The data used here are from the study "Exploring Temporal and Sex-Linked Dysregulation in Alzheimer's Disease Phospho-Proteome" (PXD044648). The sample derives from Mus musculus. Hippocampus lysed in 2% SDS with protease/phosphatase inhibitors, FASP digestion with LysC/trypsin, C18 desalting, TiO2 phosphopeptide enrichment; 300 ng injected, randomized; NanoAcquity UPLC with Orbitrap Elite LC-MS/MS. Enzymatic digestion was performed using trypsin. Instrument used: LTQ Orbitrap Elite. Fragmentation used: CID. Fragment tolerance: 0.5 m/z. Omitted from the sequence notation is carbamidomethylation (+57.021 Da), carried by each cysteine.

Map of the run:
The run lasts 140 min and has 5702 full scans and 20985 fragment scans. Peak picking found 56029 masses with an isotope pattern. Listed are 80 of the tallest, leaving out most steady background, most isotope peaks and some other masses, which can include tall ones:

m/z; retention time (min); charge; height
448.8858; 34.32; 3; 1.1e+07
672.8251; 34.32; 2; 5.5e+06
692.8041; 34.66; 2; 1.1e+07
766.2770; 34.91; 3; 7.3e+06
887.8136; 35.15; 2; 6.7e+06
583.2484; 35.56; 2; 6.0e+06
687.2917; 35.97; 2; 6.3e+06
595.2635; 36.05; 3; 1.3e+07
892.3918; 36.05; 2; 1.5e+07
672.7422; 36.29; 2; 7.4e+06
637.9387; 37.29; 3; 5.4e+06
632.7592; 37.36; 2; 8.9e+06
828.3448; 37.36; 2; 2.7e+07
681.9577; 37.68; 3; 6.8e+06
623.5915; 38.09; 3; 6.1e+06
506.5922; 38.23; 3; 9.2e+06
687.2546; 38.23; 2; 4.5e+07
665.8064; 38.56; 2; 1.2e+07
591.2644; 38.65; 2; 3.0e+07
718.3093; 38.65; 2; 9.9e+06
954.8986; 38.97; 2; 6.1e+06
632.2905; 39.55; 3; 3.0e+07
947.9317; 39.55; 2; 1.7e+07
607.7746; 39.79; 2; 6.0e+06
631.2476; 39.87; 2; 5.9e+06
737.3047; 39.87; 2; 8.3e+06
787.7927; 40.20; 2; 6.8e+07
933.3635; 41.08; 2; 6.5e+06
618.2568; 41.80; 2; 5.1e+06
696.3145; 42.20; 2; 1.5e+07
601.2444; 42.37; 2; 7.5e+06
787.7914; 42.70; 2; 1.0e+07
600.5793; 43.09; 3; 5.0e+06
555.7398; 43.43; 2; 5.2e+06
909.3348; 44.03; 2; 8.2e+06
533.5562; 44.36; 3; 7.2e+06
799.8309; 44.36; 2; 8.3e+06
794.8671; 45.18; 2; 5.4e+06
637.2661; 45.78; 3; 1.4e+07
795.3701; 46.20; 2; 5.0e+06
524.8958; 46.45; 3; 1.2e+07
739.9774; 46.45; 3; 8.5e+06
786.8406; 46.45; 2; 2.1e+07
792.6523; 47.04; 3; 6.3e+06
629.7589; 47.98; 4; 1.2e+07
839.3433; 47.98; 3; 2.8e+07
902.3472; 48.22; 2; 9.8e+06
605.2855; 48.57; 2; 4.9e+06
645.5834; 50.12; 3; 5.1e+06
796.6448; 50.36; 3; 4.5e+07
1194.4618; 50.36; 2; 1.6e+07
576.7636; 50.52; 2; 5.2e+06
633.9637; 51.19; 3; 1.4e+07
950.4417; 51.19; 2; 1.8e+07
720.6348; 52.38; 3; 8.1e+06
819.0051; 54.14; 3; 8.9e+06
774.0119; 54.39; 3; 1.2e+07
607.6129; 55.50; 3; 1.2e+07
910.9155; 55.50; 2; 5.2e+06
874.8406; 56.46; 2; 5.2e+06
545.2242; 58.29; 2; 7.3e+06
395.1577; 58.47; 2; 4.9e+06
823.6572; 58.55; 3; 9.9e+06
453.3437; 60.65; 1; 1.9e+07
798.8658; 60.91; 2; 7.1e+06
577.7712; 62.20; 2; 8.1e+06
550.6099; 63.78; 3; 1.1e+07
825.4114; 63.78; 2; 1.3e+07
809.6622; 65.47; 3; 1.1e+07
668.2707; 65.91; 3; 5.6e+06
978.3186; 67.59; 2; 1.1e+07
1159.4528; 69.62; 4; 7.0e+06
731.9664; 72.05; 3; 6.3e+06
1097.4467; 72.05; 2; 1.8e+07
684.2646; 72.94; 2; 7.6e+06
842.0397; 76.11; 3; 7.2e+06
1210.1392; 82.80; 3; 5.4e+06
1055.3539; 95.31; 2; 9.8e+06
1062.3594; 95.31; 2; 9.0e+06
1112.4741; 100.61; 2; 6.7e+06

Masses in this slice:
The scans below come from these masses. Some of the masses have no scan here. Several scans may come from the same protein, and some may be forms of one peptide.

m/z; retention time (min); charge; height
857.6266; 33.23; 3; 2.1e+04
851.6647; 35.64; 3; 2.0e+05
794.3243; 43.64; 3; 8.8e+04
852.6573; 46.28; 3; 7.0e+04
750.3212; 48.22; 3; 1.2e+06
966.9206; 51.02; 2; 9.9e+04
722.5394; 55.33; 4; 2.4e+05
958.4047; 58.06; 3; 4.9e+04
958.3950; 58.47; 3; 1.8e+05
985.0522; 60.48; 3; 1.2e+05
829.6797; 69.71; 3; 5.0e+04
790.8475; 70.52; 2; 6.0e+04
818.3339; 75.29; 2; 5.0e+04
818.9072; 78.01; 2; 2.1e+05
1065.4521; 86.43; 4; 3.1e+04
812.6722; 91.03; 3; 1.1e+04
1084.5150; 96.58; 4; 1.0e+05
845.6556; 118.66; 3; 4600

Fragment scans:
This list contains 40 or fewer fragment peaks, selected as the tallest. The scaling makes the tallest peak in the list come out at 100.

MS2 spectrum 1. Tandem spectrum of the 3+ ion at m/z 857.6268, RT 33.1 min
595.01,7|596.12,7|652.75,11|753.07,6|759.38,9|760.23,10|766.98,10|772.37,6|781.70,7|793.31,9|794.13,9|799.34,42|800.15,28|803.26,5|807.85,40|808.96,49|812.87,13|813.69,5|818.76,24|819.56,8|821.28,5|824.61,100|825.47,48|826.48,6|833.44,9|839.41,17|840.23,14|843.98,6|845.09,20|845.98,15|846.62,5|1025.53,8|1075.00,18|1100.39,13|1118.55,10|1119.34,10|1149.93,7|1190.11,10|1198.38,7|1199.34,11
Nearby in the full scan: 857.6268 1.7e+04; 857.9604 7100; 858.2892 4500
Explained peaks: 772.37 -> y6, 652.75 -> y12++, 843.98 -> y16++, 1075.00 -> y20++, 1118.55 -> y21++, 799.34 -> y22+++, 793.31 -> b17-H3PO4++, 833.44 -> b17-H2O++, 824.61 -> parent-H3PO4+++
Suggested sequence: SSCSSCSQSGS[Phospho]ADGGSTN[Deamidated]GCNHER via the M+1 peak - moderate / SSCSSCSQSGS[Phospho]ADGGSTNGCN[Deamidated]HER via the M+1 peak - very low
Protein: Small G protein signaling modulator 1 (Sgsm1, Q8BPQ7), if the peptide is right

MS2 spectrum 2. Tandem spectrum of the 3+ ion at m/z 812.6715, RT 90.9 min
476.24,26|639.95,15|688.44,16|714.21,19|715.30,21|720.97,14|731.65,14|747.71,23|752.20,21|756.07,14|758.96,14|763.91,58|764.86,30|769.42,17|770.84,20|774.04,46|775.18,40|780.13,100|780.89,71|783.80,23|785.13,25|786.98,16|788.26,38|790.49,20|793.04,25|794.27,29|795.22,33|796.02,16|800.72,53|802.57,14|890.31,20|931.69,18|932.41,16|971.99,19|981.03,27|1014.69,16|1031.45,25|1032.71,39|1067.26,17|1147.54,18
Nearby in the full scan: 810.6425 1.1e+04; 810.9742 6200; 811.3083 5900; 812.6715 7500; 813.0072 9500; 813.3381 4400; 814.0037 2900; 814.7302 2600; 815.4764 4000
Explained peaks: 476.24 -> y4, 752.20 -> y6, 688.44 -> y11++, 1032.71 -> y17++, 785.13 -> b8, 794.27 -> b14++, 981.03 -> b17++, 890.31 -> b16-H2O++, 931.69 -> b17-H3PO4++ or y15++, 780.13 -> parent-H3PO4+++
Suggested sequence: [Acetyl]-ASGDDSPIFEDDES[Phospho]PLYSLEK - high
Protein: Fas apoptotic inhibitory molecule 1 (Faim, D3Z3C1)

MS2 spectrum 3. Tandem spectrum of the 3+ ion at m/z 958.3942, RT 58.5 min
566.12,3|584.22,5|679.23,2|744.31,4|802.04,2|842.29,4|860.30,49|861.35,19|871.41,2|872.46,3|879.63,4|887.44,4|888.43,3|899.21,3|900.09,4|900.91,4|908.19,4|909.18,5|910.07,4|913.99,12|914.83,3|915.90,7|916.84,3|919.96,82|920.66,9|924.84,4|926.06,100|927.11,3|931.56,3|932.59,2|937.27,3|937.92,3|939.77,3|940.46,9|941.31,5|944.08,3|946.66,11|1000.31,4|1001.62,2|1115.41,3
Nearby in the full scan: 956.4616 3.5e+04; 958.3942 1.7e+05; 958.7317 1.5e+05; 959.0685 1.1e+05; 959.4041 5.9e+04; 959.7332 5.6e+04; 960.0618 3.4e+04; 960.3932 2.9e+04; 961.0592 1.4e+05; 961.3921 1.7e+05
Explained peaks: 584.22 -> y4, 871.41 -> y7, 1000.31 -> y8, 1115.41 -> y9, 744.31 -> y12++, 909.18 -> b8, 937.27 -> b17++, 926.06 -> parent-H3PO4+++
Suggested sequence: RS[Phospho]PQGSSESTSSDKEDDEATDYVFR - very low / RSPQGSSESTS[Phospho]SDKEDDEATDYVFR - very low / RSPQGSSESTSS[Phospho]DKEDDEATDYVFR - very low / RSPQGS[Phospho]SESTSSDKEDDEATDYVFR - very low
The site of the modification is ambiguous.
Protein: Small G protein signaling modulator 1 (Sgsm1, Q8BPQ7), if the peptide is right

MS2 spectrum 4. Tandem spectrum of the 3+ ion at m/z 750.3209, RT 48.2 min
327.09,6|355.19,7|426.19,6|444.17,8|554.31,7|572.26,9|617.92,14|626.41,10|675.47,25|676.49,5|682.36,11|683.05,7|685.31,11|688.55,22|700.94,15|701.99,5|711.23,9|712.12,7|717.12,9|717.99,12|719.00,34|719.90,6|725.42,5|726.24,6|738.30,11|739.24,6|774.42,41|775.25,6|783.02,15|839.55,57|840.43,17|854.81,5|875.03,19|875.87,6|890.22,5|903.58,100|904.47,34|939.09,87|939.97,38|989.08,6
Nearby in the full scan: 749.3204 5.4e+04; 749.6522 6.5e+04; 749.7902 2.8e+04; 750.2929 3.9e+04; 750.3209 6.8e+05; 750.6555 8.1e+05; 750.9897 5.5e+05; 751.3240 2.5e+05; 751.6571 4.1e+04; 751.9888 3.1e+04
Explained peaks: 617.92 -> y11++, 675.47 -> y12++, 719.00 -> y13++, 783.02 -> y14++, 839.55 -> y15++, 875.03 -> y16++, 903.58 -> y17++, 939.09 -> y18++, 688.55 -> y20+++, 444.17 -> b5, 572.26 -> b7, 890.22 -> y18-H3PO4++, 355.19 -> b4-H2O, 426.19 -> b5-H2O, 989.08 -> b21-H3PO4++, 626.41 -> y12-H3PO4++ or y18+++, 685.31 -> b8 or b15++, 717.99 -> parent-H3PO4+++
Suggested sequence: ADSVAGAIQSDPAEGSQES[Phospho]HGR - low / ADSVAGAIQSDPAEGS[Phospho]QESHGR - low
The site of the modification is ambiguous.
Protein: Receptor-type tyrosine-protein phosphatase N2 (Ptprn2, P80560)

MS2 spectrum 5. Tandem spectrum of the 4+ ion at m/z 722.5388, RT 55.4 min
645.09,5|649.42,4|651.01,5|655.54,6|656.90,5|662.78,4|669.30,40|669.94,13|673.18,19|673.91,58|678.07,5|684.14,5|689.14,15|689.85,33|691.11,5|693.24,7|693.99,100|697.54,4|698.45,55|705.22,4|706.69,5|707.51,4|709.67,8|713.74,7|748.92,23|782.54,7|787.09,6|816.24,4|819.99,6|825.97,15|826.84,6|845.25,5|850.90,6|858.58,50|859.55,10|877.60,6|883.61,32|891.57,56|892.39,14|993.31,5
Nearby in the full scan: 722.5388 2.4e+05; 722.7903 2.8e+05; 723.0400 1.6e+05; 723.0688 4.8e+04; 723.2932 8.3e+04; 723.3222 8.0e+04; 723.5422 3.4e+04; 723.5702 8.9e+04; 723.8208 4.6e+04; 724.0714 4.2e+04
Explained peaks: none
Suggested sequence: no confident match

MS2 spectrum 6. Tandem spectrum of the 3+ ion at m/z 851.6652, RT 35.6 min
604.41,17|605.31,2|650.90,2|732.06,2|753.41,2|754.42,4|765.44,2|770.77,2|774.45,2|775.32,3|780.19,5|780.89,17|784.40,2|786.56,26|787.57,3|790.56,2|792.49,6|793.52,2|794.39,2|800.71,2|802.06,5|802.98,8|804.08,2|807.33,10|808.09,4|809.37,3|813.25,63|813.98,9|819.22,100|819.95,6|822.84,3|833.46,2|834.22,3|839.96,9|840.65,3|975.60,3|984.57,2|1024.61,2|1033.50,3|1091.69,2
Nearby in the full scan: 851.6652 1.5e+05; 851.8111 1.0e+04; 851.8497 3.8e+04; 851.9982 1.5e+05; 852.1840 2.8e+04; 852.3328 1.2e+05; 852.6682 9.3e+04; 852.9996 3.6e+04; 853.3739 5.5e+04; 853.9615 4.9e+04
Explained peaks: 604.41 -> y11++, 1033.50 -> y18++, 813.98 -> y21+++, 822.84 -> y15-H3PO4++, 819.95 -> b14-H3PO4++, 819.22 -> parent-H3PO4+++
Suggested sequence: NEEDEGHS[Phospho]NSS[Phospho]PRHTEAAAAQR - very low / NEEDEGHSNS[Phospho]S[Phospho]PRHTEAAAAQR - very low / NEEDEGHS[Phospho]NS[Phospho]SPRHTEAAAAQR - very low
The site of the modification is ambiguous.
Protein: Heterogeneous nuclear ribonucleoprotein D0 (Hnrnpd, Q60668), if the peptide is right

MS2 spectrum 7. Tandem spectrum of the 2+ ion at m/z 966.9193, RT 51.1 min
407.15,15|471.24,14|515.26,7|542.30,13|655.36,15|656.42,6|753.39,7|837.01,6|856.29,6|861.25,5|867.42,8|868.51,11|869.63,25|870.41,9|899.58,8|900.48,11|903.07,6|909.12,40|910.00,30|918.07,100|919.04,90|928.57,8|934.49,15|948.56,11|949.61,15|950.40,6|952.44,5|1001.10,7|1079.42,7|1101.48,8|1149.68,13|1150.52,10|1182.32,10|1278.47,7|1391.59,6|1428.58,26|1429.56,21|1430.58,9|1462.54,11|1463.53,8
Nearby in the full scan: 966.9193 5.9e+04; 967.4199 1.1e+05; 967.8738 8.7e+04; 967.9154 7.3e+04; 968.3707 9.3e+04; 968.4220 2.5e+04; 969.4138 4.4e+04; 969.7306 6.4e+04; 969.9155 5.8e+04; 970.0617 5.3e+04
Explained peaks: 471.24 -> y4, 542.30 -> y5, 655.36 -> y6, 899.58 -> y8, 1101.48 -> y10, 1428.58 -> y13, 1278.47 -> b11, 1391.59 -> b12, 1462.54 -> b13, 753.39 -> y7-NH3, 407.15 -> b4-H3PO4, 918.07 -> parent-H3PO4++, 656.42 -> y6 isotope, 1429.56 -> y13 isotope, 1463.53 -> b13 isotope
Suggested sequence: HS[Phospho]SLPTESDEDIAPAQR - low / HSS[Phospho]LPTESDEDIAPAQR - very low
The site of the modification is ambiguous.
Protein: AP-3 complex subunit delta-1 (Ap3d1, O54774)

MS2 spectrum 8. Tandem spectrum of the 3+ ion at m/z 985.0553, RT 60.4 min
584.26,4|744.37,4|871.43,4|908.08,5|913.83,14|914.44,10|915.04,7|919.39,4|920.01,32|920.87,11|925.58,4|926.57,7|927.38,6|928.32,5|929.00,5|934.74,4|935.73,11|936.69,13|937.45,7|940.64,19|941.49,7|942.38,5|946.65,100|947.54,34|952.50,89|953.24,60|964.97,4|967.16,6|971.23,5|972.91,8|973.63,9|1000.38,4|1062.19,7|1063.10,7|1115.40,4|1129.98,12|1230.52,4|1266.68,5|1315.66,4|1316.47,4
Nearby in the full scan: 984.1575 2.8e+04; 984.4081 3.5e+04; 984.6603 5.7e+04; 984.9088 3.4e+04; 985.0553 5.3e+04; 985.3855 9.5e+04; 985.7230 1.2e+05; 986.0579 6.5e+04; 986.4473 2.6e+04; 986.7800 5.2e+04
Explained peaks: 584.26 -> y4, 1000.38 -> y8, 1115.40 -> y9, 1230.52 -> y10, 744.37 -> y12++, 1315.66 -> y23++, 920.01 -> b16++, 1316.47 -> b23++, 952.50 -> parent-H3PO4+++
Suggested sequence: RS[Phospho]PQGSSESTSS[Phospho]DKEDDEATDYVFR - very low / RS[Phospho]PQGSSESTS[Phospho]SDKEDDEATDYVFR - very low / RS[Phospho]PQGSSES[Phospho]TSSDKEDDEATDYVFR - very low
The site of the modification is ambiguous.
Protein: Small G protein signaling modulator 1 (Sgsm1, Q8BPQ7), if the peptide is right

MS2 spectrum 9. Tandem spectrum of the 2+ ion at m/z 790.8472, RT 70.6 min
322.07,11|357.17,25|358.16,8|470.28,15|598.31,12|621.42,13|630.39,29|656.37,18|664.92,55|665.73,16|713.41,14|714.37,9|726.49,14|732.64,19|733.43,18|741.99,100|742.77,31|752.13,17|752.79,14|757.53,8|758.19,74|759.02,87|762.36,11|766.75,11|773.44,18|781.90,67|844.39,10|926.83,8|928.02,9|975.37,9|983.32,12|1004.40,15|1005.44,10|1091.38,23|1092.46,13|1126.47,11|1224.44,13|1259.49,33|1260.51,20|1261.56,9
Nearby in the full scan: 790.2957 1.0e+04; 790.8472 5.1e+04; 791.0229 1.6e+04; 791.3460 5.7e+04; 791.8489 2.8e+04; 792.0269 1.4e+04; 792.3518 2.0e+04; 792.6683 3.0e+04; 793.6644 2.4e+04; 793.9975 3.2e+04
Explained peaks: 357.17 -> y3, 470.28 -> y4, 598.31 -> y5, 713.41 -> y6, 844.39 -> y7, 1004.40 -> y8, 1091.38 -> y9, 1259.49 -> y11, 630.39 -> y11++, 762.36 -> y13++, 322.07 -> b3, 983.32 -> b9, 1224.44 -> b11, 621.42 -> y11-H2O++, 664.92 -> y12-H3PO4++, 1126.47 -> b11-H3PO4, 741.99 -> parent-H3PO4++, 781.90 -> parent-H2O++, 358.16 -> y3 isotope, 1005.44 -> y8 isotope, 1092.46 -> y9 isotope, 1260.51 -> y11 isotope
Suggested sequence: GPS[Phospho]PASCMDQLPIK - very high
Protein: Synaptotagmin-11 (Syt11, Q9R0N3)

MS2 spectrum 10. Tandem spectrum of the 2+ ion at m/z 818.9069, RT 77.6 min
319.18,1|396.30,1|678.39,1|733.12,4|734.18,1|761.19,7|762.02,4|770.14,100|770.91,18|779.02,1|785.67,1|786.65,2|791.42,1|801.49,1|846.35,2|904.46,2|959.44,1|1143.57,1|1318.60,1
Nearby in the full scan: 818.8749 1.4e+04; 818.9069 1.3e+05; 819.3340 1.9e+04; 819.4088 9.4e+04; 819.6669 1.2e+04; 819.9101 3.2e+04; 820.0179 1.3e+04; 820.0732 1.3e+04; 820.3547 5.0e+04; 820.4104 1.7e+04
Explained peaks: 733.12 -> b5, 770.14 -> parent-H3PO4++
Suggested sequence: RS[Phospho]FVYVWKTWGK - low / RSFVY[Phospho]VWKTWGK - very low
The site of the modification is ambiguous.
Protein: Melanocyte protein PMEL (Pmel, Q60696), if the peptide is right

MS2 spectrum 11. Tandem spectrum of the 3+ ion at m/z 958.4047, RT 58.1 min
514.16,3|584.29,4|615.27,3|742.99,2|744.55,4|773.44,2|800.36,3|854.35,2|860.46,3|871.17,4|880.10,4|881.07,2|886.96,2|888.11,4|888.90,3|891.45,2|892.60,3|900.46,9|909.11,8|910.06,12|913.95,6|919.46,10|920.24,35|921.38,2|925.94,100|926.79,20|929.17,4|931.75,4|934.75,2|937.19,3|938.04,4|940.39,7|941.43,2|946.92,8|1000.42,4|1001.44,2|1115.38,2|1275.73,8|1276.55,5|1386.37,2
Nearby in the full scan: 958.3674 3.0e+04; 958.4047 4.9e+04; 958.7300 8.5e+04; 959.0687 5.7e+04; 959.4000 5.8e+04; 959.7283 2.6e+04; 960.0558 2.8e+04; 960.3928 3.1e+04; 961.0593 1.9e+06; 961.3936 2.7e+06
Explained peaks: 584.29 -> y4, 800.36 -> y6, 1000.42 -> y8, 1115.38 -> y9, 909.11 -> b8, 1386.37 -> b13, 937.19 -> b17++, 854.35 -> y7-NH3, 773.44 -> b15-H3PO4++, 888.11 -> b17-H3PO4++, 900.46 -> b24+++ or y24-H2O+++, 925.94 -> parent-H3PO4+++, 1001.44 -> y8 isotope
Suggested sequence: RS[Phospho]PQGSSESTSSDKEDDEATDYVFR - low / RSPQGS[Phospho]SESTSSDKEDDEATDYVFR - very low / RSPQGSS[Phospho]ESTSSDKEDDEATDYVFR - very low
The site of the modification is ambiguous.
Protein: Small G protein signaling modulator 1 (Sgsm1, Q8BPQ7), if the peptide is right

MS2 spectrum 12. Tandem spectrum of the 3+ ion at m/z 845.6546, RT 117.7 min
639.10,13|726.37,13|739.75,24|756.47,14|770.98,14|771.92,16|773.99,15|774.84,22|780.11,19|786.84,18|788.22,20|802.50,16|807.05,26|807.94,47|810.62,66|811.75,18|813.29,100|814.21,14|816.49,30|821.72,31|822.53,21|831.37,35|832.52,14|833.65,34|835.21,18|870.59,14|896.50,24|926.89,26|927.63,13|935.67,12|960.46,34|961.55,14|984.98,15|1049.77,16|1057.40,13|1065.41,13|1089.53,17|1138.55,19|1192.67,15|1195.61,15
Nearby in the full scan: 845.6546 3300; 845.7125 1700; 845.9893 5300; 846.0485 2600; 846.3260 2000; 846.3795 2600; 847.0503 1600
Explained peaks: 1065.41 -> y10, 726.37 -> b6-NH3, 831.37 -> b15-H3PO4++, 813.29 -> parent-H3PO4+++
Suggested sequence: DNLTLWTS[Phospho]DSAGEECDAAEGAEN - very low / DNLTLWTSDS[Phospho]AGEECDAAEGAEN - very low / DNLTLWT[Phospho]SDSAGEECDAAEGAEN - very low / DNLT[Phospho]LWTSDSAGEECDAAEGAEN - very low
The site of the modification is ambiguous.
Protein: 14-3-3 protein theta (Ywhaq, P68254), if the peptide is right

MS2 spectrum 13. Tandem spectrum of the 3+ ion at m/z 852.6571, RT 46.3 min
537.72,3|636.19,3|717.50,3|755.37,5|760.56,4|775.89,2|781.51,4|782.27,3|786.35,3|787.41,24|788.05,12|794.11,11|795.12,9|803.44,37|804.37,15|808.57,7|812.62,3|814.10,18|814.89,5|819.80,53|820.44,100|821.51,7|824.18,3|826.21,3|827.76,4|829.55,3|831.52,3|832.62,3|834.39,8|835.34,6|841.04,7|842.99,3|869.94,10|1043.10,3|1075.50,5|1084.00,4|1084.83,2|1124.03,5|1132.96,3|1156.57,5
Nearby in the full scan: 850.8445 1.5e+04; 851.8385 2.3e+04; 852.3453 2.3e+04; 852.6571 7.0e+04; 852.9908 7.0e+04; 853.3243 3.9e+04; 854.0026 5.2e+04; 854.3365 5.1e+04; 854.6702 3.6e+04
Explained peaks: 869.94 -> y13++, 1084.00 -> y17-H3PO4++, 814.10 -> b12-H2O++, 1156.57 -> b18-H3PO4++, 820.44 -> parent-H3PO4+++
Suggested sequence: YQEDS[Phospho]DPERS[Phospho]DYEEHQLQK - high
Protein: RNA demethylase ALKBH5 (Alkbh5, Q3TSG4)

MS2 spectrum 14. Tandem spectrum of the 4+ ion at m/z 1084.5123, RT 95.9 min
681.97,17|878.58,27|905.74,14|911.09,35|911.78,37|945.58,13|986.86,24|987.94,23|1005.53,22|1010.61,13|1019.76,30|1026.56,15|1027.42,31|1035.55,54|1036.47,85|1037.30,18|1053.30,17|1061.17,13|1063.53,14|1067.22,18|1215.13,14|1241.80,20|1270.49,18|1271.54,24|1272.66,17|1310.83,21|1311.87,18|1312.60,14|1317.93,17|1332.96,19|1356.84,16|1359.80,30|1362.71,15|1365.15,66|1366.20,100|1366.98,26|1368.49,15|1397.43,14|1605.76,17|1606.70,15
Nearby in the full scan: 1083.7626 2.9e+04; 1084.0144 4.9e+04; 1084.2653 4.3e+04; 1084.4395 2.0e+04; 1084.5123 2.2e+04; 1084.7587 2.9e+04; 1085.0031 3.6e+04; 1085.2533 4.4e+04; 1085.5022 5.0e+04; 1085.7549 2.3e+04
Explained peaks: none
Suggested sequence: no confident match

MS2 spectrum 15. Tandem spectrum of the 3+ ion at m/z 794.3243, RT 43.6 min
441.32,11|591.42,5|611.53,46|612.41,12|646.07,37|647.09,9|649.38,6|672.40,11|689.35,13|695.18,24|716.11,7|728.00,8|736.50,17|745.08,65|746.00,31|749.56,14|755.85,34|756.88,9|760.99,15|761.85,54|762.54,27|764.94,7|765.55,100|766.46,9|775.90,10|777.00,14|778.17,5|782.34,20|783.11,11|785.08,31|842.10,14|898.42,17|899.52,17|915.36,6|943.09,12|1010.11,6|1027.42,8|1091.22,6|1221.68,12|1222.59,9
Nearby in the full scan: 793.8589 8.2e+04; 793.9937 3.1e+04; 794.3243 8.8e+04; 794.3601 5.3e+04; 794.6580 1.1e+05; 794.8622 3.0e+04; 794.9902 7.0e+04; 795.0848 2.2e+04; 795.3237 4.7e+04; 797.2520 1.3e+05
Explained peaks: 441.32 -> y8++, 749.56 -> y14++, 842.10 -> y16++, 899.52 -> y17++, 943.09 -> y18++, 1091.22 -> y20++, 761.85 -> parent-H3PO4+++
Suggested sequence: AES[Phospho]ESDGQAEETADPQSLHSGR - moderate / AESES[Phospho]DGQAEETADPQSLHSGR - very low
The site of the modification is ambiguous.
Protein: Eukaryotic translation initiation factor 4 gamma 3 (Eif4g3, Q80XI3)

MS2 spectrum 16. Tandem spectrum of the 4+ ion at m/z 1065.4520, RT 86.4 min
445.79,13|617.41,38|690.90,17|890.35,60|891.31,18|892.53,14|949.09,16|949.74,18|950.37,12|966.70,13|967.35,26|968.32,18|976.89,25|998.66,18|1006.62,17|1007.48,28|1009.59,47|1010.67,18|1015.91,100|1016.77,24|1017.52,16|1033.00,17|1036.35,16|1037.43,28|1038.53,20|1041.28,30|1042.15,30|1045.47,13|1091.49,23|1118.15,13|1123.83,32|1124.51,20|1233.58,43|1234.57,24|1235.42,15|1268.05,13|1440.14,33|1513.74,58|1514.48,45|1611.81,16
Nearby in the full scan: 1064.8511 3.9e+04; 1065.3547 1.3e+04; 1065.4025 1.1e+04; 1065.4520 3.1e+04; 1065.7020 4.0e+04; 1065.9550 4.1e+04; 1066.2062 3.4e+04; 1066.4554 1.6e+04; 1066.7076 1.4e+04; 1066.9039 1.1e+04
Explained peaks: 890.35 -> y8, 445.79 -> y8++, 1037.43 -> y9, 1233.58 -> y11, 617.41 -> y11++, 690.90 -> y12++, 1124.51 -> y29+++, 1440.14 -> b25++, 1513.74 -> b26++, 1009.59 -> b26+++, 1611.81 -> b28++, 1514.48 -> b14-H3PO4, 976.89 -> b26-H3PO4+++, 1123.83 -> b29+++ or b30-H3PO4+++, 1041.28 -> parent-H3PO4++++, 891.31 -> y8 isotope, 1038.53 -> y9 isotope, 1234.57 -> y11 isotope
Suggested sequence: GDEADDERS[Phospho]ELVSEGRPVETDS[Phospho]ESEFPVFPTTLTSDR - very low / GDEADDERSELVS[Phospho]EGRPVETDS[Phospho]ESEFPVFPTTLTSDR - very low / GDEADDERS[Phospho]ELVS[Phospho]EGRPVETDSESEFPVFPTTLTSDR - very low / GDEADDERS[Phospho]ELVSEGRPVETDSES[Phospho]EFPVFPTTLTSDR - very low
The site of the modification is ambiguous.
Protein: Rho GTPase-activating protein 21 (Arhgap21, Q6DFV3), if the peptide is right

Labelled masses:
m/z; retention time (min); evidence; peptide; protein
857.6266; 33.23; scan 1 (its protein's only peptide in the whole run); SSCSSCSQSGS[Phospho]ADGGSTN[Deamidated]GCNHER via the M+1 peak (uncertain); Sgsm1, if the peptide is right (rests on one peptide)
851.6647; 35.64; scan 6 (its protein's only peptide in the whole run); NEEDEGHS[Phospho]NSS[Phospho]PRHTEAAAAQR (only a guess); Hnrnpd, if the peptide is right (rests on one peptide)
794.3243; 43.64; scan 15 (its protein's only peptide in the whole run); AES[Phospho]ESDGQAEETADPQSLHSGR (site uncertain); Eif4g3 (rests on one peptide)
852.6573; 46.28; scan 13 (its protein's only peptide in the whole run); YQEDS[Phospho]DPERS[Phospho]DYEEHQLQK; Alkbh5 (rests on one peptide)
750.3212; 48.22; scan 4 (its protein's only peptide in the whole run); ADSVAGAIQSDPAEGSQES[Phospho]HGR (site uncertain); Ptprn2 (rests on one peptide)
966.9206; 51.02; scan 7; HS[Phospho]SLPTESDEDIAPAQR (site uncertain); Ap3d1
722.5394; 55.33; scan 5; unknown; -
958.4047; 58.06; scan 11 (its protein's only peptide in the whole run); RS[Phospho]PQGSSESTSSDKEDDEATDYVFR (uncertain); Sgsm1, if the peptide is right (rests on one peptide)
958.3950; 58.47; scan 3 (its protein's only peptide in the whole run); RS[Phospho]PQGSSESTSSDKEDDEATDYVFR (only a guess); Sgsm1, if the peptide is right (rests on one peptide)
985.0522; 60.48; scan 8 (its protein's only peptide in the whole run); RS[Phospho]PQGSSESTSS[Phospho]DKEDDEATDYVFR (only a guess); Sgsm1, if the peptide is right (rests on one peptide)
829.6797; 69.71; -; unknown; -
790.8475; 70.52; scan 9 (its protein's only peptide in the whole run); GPS[Phospho]PASCMDQLPIK; Syt11 (rests on one peptide)
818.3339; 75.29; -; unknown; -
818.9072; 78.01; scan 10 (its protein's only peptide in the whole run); RS[Phospho]FVYVWKTWGK (only a guess); Pmel, if the peptide is right (rests on one peptide)
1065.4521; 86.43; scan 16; GDEADDERS[Phospho]ELVSEGRPVETDS[Phospho]ESEFPVFPTTLTSDR (only a guess); Arhgap21, if the peptide is right
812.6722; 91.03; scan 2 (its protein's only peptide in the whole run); [Acetyl]-ASGDDSPIFEDDES[Phospho]PLYSLEK; Faim (rests on one peptide)
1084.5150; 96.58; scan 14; unknown; -
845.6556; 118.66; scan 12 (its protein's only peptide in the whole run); DNLTLWTS[Phospho]DSAGEECDAAEGAEN (only a guess); Ywhaq, if the peptide is right (rests on one peptide)